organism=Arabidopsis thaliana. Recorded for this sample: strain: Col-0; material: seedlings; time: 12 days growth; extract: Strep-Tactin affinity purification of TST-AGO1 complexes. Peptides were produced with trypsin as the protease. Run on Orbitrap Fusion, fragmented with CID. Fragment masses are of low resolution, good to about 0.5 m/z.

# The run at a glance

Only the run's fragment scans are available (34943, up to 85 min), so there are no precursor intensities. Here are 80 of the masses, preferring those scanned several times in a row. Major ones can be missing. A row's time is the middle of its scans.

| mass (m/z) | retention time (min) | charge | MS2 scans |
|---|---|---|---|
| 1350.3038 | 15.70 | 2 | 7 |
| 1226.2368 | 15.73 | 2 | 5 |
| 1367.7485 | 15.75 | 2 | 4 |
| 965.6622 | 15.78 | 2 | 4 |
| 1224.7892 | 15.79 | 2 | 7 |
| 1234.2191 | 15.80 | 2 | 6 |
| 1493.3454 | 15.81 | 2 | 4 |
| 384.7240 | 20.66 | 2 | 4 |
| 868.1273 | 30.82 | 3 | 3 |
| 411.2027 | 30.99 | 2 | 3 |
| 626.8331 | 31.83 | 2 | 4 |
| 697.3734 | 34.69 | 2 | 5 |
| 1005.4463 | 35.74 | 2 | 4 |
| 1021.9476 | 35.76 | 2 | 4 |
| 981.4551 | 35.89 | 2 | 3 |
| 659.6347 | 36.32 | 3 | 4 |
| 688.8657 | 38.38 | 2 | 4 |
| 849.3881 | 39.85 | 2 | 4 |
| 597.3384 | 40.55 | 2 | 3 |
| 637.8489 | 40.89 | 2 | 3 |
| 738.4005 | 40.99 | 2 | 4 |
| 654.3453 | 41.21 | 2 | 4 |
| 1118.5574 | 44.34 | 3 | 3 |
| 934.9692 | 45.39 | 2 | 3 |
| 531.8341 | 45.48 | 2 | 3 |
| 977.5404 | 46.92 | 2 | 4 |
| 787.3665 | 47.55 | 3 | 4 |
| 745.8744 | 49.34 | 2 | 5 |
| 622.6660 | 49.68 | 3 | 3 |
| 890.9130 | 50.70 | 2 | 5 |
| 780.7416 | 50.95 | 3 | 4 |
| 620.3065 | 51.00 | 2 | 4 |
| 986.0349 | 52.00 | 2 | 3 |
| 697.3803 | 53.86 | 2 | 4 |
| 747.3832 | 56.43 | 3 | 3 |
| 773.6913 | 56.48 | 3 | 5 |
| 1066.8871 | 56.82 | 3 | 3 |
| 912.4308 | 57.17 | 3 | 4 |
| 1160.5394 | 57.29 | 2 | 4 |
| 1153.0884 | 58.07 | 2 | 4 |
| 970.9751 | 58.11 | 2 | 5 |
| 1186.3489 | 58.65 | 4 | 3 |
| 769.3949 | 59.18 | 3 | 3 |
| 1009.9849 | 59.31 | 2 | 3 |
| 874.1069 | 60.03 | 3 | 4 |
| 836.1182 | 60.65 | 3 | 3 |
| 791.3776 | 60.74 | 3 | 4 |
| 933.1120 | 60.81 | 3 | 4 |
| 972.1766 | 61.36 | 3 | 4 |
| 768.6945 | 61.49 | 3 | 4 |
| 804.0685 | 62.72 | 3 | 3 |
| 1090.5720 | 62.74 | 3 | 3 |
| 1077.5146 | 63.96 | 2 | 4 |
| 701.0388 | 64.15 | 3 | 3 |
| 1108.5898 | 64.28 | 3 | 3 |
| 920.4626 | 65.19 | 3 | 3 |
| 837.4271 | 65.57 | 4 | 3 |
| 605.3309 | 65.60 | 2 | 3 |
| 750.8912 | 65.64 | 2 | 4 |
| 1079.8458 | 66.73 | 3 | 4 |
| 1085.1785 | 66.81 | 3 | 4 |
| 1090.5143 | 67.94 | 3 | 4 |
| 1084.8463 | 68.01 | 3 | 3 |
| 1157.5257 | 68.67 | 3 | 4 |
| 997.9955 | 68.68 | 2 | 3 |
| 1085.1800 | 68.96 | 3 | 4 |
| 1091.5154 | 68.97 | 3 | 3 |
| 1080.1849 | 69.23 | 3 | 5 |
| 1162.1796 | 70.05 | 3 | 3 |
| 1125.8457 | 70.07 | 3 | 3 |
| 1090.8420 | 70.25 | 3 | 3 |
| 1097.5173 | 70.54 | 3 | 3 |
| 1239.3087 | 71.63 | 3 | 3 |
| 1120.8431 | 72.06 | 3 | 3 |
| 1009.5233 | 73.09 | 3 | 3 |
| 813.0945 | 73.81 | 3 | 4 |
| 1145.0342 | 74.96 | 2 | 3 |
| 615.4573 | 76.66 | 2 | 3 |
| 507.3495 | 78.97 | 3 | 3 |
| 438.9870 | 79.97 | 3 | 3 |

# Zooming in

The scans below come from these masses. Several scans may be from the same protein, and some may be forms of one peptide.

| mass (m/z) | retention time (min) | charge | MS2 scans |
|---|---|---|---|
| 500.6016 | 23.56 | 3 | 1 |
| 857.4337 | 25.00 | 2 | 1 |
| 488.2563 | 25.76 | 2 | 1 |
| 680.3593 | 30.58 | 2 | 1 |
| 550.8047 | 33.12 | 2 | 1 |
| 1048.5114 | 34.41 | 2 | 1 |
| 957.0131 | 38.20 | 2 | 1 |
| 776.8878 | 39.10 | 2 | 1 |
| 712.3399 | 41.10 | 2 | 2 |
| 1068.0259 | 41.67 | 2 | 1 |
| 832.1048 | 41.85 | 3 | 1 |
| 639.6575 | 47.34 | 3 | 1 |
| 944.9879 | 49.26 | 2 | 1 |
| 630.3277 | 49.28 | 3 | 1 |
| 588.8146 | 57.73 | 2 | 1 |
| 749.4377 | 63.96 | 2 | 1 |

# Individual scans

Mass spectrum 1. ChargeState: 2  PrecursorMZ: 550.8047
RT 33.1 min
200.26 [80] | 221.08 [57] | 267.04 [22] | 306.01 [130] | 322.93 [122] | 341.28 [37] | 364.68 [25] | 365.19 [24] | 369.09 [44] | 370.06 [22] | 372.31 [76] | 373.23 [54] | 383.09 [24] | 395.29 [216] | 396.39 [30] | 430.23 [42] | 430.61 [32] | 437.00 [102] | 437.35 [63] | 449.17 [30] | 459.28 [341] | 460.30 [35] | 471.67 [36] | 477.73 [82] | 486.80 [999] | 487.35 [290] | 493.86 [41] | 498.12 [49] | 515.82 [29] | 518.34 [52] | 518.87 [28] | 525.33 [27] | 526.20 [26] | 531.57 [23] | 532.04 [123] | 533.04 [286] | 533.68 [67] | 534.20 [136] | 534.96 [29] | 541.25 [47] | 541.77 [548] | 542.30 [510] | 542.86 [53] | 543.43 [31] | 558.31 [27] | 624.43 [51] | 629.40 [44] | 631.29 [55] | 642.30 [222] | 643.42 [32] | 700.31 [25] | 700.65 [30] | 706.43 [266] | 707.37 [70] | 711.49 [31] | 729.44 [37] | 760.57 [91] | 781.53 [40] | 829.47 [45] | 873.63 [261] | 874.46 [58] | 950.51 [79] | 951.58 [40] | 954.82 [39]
Candidates:
- ASIEAAVSPQK (99%)
Peaks accounted for: {"y3": 372.31, "b4-H2O": 383.09, "y4": 459.28, "y4 isotope": 460.30, "b6-H2O": 525.33, "p-H2O(2+)": 541.77, "y5": 558.31, "b7-H2O": 624.43, "y6": 629.40, "b7": 642.30, "b7 isotope": 643.42, "y7": 700.31, "b8-H2O": 711.49, "b8": 729.44, "y8": 829.47}

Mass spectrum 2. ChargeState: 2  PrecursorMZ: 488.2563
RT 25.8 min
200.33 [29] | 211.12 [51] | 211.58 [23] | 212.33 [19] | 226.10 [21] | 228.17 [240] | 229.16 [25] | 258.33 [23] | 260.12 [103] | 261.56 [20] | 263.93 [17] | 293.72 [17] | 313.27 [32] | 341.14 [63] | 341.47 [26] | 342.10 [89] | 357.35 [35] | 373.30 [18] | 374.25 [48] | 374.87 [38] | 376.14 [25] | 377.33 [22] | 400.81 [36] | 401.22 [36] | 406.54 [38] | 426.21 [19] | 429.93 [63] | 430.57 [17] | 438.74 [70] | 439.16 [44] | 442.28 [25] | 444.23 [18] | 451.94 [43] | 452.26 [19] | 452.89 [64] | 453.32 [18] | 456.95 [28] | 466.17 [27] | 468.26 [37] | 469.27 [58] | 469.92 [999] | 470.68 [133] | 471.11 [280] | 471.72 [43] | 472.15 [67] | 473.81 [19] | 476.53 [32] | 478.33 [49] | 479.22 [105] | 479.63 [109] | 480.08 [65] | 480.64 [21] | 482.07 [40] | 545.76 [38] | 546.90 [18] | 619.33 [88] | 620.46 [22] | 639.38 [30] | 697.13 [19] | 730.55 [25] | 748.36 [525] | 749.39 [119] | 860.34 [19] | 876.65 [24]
Candidates:
- VQELETEK (95%)
Peaks accounted for: {"b2-NH3": 211.12, "b2": 228.17, "y7(2+)": 438.74, "a4": 442.28, "b4-H2O": 452.26, "p-H2O(2+)": 479.22, "y5": 619.33, "y5 isotope": 620.46, "y6": 748.36, "y6 isotope": 749.39}

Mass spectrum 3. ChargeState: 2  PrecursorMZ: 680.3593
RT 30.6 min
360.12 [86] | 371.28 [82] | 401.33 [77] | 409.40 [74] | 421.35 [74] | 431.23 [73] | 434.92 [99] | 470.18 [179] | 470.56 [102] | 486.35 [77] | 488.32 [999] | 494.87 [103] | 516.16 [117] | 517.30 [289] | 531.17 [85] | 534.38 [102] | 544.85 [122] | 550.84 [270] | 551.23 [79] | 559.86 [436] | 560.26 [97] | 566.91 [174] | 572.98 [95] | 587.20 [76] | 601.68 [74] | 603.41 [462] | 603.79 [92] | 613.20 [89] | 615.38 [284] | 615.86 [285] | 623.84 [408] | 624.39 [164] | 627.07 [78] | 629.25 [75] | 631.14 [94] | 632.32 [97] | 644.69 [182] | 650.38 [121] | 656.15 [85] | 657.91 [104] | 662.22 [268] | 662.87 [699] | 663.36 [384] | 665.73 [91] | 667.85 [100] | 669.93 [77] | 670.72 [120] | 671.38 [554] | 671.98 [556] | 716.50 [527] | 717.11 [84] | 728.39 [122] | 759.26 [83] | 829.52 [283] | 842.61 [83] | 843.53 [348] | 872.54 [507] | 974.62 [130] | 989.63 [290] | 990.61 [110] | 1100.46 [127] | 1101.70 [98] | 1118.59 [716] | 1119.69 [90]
Candidates:
- IQEC(cam)IIDKNAR (99%)
Peaks accounted for: {"b3": 371.28, "y8-H2O(2+)": 486.35, "y4": 488.32, "b4": 531.17, "y9(2+)": 559.86, "y5": 603.41, "y10(2+)": 623.84, "p-H2O(2+)": 671.38, "y6": 716.50, "y7": 829.52, "b7": 872.54, "y8": 989.63, "y8 isotope": 990.61, "y9": 1118.59, "y9 isotope": 1119.69}

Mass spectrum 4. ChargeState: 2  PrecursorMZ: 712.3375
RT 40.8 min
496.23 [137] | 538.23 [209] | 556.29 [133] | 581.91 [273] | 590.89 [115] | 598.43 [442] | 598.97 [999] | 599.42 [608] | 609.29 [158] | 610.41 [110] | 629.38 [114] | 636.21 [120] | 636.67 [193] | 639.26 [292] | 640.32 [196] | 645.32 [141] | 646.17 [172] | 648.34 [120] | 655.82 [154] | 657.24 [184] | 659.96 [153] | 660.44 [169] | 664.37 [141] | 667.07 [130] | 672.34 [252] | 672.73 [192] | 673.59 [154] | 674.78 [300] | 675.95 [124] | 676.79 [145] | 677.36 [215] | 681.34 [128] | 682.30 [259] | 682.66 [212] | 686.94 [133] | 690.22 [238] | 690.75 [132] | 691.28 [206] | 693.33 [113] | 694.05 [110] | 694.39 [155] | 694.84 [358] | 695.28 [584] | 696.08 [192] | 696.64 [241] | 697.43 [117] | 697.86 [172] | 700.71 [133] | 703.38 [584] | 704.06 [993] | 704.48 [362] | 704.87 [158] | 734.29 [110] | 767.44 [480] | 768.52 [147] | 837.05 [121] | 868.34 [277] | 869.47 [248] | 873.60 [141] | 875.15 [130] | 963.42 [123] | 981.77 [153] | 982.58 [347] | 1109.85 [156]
Candidates:
- SYGEDSLPEEAVK (60%)
- another sequence or form (40%)
Peaks accounted for: {"b6": 639.26, "y6": 672.34, "p-H2O(2+)": 703.38, "b7-H2O": 734.29}

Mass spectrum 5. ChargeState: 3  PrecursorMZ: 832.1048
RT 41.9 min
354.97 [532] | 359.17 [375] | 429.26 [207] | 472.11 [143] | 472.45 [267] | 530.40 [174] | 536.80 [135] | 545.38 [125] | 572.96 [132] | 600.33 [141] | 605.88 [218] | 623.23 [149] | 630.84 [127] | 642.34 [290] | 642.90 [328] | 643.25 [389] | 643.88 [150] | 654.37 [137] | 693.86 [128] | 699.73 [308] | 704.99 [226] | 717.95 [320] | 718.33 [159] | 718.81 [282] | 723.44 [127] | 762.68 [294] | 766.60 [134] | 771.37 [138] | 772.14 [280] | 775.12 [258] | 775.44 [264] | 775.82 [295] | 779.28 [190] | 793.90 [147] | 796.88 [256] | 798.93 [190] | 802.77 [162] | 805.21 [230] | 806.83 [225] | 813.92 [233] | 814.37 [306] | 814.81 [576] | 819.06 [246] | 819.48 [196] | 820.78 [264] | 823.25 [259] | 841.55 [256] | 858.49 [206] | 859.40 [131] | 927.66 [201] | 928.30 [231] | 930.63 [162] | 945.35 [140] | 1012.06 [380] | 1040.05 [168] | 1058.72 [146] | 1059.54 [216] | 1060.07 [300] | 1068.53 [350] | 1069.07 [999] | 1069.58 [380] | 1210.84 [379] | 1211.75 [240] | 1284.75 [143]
Candidates:
- ASIEAAVSPQKQPELSGNSQLPSR (99%)
Peaks accounted for: {"y3": 359.17, "y4 or b5": 472.45, "y5": 600.33, "b12(2+)": 605.88, "b7": 642.34, "y12(2+)": 643.25, "b13(2+)": 654.37, "b15-H2O(2+)": 766.60, "y14(2+)": 771.37, "b15(2+)": 775.82, "b16(2+)": 819.06, "y8-NH3": 841.55, "y8": 858.49, "y8 isotope": 859.40, "b20(2+) or y19(2+)": 1012.06, "y10": 1058.72, "b21(2+)": 1068.53, "b12": 1210.84, "b12 isotope": 1211.75, "y12": 1284.75}

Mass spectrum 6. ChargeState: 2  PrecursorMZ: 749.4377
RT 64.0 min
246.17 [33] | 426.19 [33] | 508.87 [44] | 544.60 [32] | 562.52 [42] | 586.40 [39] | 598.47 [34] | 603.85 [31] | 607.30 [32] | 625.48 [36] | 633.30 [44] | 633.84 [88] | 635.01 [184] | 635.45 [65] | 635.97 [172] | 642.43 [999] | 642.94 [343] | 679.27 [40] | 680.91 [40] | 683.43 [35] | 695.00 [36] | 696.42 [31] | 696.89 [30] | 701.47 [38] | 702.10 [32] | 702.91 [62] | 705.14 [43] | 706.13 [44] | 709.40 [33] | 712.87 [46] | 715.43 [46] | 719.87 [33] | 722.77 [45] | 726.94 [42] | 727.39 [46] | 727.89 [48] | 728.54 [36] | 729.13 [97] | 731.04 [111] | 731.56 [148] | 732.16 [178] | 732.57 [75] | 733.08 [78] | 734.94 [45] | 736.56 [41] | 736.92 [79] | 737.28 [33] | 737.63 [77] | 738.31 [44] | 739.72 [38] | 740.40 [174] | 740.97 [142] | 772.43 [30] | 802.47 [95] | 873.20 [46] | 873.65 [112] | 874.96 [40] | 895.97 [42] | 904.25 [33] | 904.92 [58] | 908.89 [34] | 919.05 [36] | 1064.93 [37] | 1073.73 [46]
Candidates:
- TLPISLATDNLLAR (99%)
Peaks accounted for: {"y2": 246.17, "y5": 586.40, "b6-H2O": 607.30, "b6": 625.48, "y12(2+)": 642.43, "y6-H2O": 683.43, "b7": 696.42, "y6": 701.47, "p-H2O(2+)": 740.40, "y7": 802.47, "y8": 873.65, "y10": 1073.73}

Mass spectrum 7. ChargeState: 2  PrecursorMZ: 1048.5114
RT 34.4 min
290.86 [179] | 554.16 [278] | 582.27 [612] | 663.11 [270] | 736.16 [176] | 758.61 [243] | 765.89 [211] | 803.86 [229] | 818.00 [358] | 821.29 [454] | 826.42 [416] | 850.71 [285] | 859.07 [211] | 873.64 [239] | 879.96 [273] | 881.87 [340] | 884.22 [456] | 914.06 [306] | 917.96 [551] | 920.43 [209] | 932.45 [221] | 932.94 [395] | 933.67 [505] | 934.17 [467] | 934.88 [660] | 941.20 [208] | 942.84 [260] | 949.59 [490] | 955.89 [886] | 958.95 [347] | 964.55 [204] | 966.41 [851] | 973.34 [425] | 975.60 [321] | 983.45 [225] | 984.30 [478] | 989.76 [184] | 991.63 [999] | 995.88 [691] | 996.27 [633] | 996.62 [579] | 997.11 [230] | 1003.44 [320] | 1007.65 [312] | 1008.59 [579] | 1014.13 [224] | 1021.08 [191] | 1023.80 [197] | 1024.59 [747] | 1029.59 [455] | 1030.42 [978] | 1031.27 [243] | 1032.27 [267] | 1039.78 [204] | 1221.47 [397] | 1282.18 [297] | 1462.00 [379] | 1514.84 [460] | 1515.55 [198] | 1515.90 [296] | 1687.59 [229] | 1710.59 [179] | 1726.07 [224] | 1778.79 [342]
Candidates:
- SEVEHPGPSTSIGGINYSHK (90%)
Peaks accounted for: {"a5": 554.16, "b5": 582.27, "b7": 736.16, "y16(2+)": 826.42, "b9": 920.43, "b19(2+)": 975.60, "b10-H2O": 1003.44, "p-H2O(2+)": 1039.78, "b12": 1221.47, "y15": 1514.84, "b17": 1726.07}

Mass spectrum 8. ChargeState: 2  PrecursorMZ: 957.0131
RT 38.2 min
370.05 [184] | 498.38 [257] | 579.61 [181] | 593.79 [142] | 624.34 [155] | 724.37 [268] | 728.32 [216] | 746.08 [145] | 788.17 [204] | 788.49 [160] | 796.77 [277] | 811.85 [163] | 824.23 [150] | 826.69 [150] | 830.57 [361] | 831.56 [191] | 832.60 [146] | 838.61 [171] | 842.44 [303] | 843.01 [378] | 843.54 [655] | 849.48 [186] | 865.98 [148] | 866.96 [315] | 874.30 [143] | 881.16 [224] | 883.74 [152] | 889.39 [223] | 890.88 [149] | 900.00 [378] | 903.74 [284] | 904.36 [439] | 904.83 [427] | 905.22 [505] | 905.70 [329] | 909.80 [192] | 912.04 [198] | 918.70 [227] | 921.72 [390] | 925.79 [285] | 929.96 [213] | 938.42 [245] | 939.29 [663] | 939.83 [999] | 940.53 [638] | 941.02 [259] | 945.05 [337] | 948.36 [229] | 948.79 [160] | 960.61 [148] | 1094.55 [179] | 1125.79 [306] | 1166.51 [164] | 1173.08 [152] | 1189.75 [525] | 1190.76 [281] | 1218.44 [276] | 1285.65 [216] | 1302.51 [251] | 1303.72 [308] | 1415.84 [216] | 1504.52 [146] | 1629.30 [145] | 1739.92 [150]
Candidates:
- VGKNVIIANSEGIQEADR (90%)
Peaks accounted for: {"b5": 498.38, "b7": 724.37, "y7": 788.49, "b9": 909.80, "p-H2O(2+)": 948.36, "b11": 1125.79, "y11": 1189.75, "y11 isotope": 1190.76, "y12-NH3": 1285.65, "y12": 1302.51, "y13": 1415.84, "y16-NH3": 1739.92}

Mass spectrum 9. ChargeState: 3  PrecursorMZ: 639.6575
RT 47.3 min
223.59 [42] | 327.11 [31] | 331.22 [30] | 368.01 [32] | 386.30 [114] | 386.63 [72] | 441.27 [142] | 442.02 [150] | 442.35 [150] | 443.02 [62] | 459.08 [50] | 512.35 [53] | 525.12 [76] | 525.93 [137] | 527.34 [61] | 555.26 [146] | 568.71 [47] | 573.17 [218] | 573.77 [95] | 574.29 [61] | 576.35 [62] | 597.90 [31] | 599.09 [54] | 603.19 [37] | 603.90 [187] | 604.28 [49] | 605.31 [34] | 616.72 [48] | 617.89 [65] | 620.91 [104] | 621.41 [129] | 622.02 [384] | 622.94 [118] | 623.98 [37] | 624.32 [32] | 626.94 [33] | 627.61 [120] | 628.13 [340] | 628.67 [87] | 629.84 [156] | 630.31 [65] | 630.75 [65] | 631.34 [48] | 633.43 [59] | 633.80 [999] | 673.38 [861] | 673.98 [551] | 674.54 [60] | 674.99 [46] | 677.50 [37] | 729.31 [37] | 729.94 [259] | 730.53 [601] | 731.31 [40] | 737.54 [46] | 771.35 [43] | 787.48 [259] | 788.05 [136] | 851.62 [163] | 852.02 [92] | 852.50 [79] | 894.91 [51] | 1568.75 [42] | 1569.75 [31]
Candidates:
- QSGADISISC(pam)IPIDDRR (70%)
- another sequence or form (30%)
Peaks accounted for: {"y3(2+)": 223.59, "b4-NH3": 327.11, "y2": 331.22, "y6(2+)": 386.30, "b5-H2O": 441.27, "b5-NH3": 442.02, "b5": 459.08, "b6-NH3": 555.26, "y9(2+)": 573.17, "y10-H2O(2+)": 620.91, "b12(2+)": 622.02, "y10(2+)": 629.84, "p-H2O(3+)": 633.80, "y11(2+)": 673.38, "y12(2+)": 729.94, "y6": 771.35, "y13(2+)": 787.48, "y15(2+)": 851.62, "y16(2+)": 894.91, "b15-H2O": 1568.75}

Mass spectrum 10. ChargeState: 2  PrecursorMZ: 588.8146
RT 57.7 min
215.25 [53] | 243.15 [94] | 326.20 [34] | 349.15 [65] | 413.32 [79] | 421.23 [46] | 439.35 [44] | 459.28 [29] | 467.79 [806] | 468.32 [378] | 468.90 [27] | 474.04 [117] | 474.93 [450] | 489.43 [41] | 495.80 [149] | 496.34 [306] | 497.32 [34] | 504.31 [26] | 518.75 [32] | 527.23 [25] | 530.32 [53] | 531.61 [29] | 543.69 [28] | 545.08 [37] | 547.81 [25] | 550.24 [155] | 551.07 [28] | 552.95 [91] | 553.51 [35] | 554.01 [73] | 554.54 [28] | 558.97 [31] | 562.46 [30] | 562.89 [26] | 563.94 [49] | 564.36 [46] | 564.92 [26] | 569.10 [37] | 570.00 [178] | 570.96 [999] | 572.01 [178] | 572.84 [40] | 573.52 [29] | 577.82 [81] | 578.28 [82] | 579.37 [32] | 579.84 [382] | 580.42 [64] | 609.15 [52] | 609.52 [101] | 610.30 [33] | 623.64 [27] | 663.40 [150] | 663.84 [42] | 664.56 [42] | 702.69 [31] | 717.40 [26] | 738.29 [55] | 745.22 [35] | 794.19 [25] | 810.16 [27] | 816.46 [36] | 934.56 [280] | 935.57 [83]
Candidates:
- ELPVEIFDSK (99%)
Peaks accounted for: {"a2": 215.25, "b2": 243.15, "y3": 349.15, "b4-H2O": 421.23, "b4": 439.35, "y8(2+)": 467.79, "y4": 496.34, "y4 isotope": 497.32, "b5-H2O": 550.24, "b5-H2O isotope": 551.07, "p-H2O(2+)": 579.84, "y5": 609.52, "b6-H2O": 663.40, "y6": 738.29, "y8": 934.56, "y8 isotope": 935.57}

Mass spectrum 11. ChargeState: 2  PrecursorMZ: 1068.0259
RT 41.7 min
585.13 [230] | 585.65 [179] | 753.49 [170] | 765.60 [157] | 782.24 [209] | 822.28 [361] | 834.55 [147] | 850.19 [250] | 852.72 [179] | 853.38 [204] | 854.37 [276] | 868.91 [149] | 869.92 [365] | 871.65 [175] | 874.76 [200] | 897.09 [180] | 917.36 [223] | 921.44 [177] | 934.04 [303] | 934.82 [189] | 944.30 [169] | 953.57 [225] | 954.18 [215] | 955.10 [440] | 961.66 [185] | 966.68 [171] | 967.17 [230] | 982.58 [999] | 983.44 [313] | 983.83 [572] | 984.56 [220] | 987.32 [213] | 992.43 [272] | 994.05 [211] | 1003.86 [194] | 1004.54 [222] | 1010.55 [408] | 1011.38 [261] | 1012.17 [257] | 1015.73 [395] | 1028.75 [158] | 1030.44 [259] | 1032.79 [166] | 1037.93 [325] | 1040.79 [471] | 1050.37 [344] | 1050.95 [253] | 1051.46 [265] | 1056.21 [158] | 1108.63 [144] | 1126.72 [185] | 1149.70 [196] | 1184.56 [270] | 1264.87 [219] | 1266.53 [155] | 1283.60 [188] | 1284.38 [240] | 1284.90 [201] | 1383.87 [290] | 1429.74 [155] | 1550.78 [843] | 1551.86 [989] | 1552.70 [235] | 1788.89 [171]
Candidates:
- GEQAAQPAVVSDPLGMHNASR (90%)
Peaks accounted for: {"b6": 585.13, "b8": 753.49, "b9-H2O": 834.55, "y9": 982.58, "y9 isotope": 983.44, "y11": 1184.56, "y12": 1283.60, "y15": 1550.78, "b16": 1551.86, "b16 isotope": 1552.70}

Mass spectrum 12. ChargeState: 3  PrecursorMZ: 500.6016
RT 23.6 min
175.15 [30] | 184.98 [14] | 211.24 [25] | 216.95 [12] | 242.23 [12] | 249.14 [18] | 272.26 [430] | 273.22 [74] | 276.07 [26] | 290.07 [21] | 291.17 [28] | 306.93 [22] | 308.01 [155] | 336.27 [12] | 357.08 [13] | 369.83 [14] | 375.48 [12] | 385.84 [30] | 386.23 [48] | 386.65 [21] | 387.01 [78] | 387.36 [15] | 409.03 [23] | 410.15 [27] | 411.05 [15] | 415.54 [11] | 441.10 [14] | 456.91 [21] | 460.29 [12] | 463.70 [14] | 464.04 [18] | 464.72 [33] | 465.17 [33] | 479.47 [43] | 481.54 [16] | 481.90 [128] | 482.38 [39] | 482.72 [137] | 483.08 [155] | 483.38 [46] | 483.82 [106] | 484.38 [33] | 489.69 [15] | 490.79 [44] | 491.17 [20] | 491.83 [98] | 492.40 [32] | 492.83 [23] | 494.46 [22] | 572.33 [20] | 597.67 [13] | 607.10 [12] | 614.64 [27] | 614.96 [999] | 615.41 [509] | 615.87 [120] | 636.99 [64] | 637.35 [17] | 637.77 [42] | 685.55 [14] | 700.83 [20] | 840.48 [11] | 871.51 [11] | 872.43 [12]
Candidates:
- VQELETEKRDPR (98%)
Peaks accounted for: {"y1": 175.15, "y2": 272.26, "b8(2+)": 479.47, "b10(2+)": 614.96, "y10(2+)": 636.99}

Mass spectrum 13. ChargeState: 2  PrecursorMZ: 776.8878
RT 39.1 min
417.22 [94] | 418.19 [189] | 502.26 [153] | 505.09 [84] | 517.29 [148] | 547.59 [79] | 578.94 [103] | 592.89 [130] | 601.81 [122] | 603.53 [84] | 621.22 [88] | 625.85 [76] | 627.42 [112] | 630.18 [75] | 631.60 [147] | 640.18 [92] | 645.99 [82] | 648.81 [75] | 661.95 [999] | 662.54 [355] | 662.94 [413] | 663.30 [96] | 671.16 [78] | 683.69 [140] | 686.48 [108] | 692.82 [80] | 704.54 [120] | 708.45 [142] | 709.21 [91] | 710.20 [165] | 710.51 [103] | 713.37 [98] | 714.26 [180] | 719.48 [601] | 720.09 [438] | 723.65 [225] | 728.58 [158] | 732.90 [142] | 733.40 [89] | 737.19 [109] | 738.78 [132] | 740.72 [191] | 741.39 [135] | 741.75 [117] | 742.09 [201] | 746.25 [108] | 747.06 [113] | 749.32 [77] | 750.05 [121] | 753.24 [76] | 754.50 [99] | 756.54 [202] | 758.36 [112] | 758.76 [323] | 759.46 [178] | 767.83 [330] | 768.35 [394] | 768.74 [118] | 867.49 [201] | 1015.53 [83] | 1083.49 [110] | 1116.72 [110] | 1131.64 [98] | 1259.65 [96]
Candidates:
- DDSVRLPSSSSQFK (99%)
Peaks accounted for: {"b4": 417.22, "b12(2+)": 630.18, "y12(2+)": 661.95, "b6": 686.48, "y13(2+)": 719.48, "y7-NH3": 753.24, "p-H2O(2+)": 768.35, "y8": 867.49, "b11": 1131.64, "b12": 1259.65}

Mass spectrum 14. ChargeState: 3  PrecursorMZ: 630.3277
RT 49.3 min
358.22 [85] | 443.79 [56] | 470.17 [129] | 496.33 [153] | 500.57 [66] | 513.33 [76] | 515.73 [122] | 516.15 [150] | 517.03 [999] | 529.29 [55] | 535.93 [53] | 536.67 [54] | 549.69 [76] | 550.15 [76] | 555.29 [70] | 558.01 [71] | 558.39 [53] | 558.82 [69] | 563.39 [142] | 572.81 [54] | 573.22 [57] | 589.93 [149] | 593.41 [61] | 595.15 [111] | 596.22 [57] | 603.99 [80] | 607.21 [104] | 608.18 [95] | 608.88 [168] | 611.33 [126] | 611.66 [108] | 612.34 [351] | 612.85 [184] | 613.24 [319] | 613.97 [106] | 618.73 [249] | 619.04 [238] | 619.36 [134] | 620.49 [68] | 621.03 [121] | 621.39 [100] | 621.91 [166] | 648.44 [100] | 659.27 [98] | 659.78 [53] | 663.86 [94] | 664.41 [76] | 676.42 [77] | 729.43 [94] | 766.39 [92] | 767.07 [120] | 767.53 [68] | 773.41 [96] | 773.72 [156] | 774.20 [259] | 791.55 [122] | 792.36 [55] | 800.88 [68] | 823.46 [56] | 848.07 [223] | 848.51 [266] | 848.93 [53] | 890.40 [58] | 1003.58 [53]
Candidates:
- GHYTIGKEIVDLC(cam)LDR (99%)
Peaks accounted for: {"b3": 358.22, "b8(2+)": 443.79, "b9(2+)": 500.57, "y4": 563.39, "b11(2+)": 607.21, "y15(3+)": 611.66, "y11(2+) or y5-NH3": 659.27, "b12(2+)": 663.86, "y5": 676.42, "a7": 729.43, "y13(2+)": 766.39, "y6-H2O": 773.41, "y6 or b14-H2O(2+)": 791.55, "y14(2+)": 848.07, "y7": 890.40, "y8": 1003.58}

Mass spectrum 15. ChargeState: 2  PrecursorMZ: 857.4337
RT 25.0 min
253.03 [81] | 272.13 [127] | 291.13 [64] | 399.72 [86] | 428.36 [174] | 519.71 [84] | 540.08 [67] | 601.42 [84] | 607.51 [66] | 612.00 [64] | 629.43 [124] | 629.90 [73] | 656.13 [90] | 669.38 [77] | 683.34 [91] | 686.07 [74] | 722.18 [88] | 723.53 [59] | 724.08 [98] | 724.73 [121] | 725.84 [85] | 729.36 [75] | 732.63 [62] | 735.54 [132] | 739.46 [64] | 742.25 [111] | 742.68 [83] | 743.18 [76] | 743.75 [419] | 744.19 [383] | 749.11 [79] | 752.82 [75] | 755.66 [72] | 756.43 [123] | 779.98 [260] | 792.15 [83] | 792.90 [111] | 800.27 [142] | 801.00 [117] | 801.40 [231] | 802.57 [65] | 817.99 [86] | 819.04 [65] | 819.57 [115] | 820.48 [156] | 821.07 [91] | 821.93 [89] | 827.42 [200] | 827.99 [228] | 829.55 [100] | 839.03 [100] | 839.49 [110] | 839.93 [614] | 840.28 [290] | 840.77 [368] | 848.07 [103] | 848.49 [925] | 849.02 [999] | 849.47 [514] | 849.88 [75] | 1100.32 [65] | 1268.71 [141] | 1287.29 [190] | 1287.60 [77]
Candidates: none found

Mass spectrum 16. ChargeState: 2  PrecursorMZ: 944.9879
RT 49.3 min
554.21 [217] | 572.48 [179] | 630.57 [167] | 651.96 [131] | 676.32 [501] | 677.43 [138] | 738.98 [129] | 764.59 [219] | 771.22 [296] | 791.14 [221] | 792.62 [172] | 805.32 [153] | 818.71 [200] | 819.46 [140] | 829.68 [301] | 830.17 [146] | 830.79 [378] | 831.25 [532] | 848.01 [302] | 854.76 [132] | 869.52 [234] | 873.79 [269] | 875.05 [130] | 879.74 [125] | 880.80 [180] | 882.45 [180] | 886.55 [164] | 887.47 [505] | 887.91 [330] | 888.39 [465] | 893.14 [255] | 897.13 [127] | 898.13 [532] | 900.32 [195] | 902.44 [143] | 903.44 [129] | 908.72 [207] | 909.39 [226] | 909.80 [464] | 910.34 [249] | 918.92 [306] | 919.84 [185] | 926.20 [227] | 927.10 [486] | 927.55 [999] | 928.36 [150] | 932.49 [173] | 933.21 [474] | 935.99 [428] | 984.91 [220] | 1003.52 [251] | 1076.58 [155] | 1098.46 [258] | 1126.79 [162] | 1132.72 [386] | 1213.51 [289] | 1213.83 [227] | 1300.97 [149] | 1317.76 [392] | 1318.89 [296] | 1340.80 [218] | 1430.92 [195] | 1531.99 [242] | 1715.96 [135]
The same neutral mass as scan 14, in a different charge state and at about the same time. Shared peaks include that scan's y5, y8 and y14(2+).
Candidates:
- GHYTIGKEIVDLC(cam)LDR (99%)
Peaks accounted for: {"b5-H2O": 554.21, "b5": 572.48, "y5": 676.32, "y5 isotope": 677.43, "y6": 791.14, "y14(2+)": 848.01, "b8-NH3": 869.52, "b8": 886.55, "p-H2O(2+)": 935.99, "y8": 1003.52, "b10": 1098.46, "y9": 1132.72, "b11": 1213.51, "y11": 1317.76, "y11 isotope": 1318.89, "y12": 1430.92, "y13": 1531.99}

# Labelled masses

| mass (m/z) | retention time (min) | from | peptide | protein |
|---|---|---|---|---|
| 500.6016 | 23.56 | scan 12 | VQELETEKRDPR | ADG2 |
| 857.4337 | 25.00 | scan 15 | no label | - |
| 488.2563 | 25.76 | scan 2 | VQELETEK | ADG2 |
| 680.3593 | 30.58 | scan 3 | IQEC(cam)IIDKNAR | ADG2 |
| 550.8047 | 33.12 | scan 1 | ASIEAAVSPQK | Uncharacterized protein F11C1_210 (Q9SND1) |
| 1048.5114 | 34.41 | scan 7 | SEVEHPGPSTSIGGINYSHK | Uncharacterized protein F11C1_210 (Q9SND1) |
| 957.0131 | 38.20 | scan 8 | VGKNVIIANSEGIQEADR | ADG2 |
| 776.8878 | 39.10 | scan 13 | DDSVRLPSSSSQFK | Pre-mRNA cleavage complex 2 Pcf11-like protein (F4IMY0) |
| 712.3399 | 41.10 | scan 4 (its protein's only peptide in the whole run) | SYGEDSLPEEAVK (uncertain) | At1g56220, if the peptide is right (rests on one peptide) |
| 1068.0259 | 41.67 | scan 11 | GEQAAQPAVVSDPLGMHNASR | Uncharacterized protein F11C1_210 (Q9SND1) |
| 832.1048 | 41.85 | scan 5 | ASIEAAVSPQKQPELSGNSQLPSR | Uncharacterized protein F11C1_210 (Q9SND1) |
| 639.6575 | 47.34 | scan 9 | QSGADISISC(pam)IPIDDRR (uncertain) | ADG2, if the peptide is right |
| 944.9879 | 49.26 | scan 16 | GHYTIGKEIVDLC(cam)LDR | TUBA2 (or a close relative) |
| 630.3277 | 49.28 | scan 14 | GHYTIGKEIVDLC(cam)LDR | TUBA2 (or a close relative) |
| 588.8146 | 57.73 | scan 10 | ELPVEIFDSK | Pre-mRNA cleavage complex 2 Pcf11-like protein (F4IMY0) |
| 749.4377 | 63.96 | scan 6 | TLPISLATDNLLAR | Pre-mRNA cleavage complex 2 Pcf11-like protein (F4IMY0) |

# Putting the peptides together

- Scans 1, 5, 7 and 11: 4 peptides of Uncharacterized protein F11C1_210 (F11C1_210, Q9SND1). These scans cover residues 808-827, 1042-1062 and 1278-1301 of its 2152 residues.
- Scans 2, 3, 8 and 12: 4 peptides of Glucose-1-phosphate adenylyltransferase large subunit 1, chloroplastic (ADG2, P55229). These scans cover residues 77-88 and 468-496 of its 522 residues. Scan 9 may belong here too.
- Scans 6, 10 and 13: 3 peptides of Pre-mRNA cleavage complex 2 Pcf11-like protein (At2g36480, F4IMY0). These scans cover residues 563-576, 582-591 and 657-670 of its 963 residues.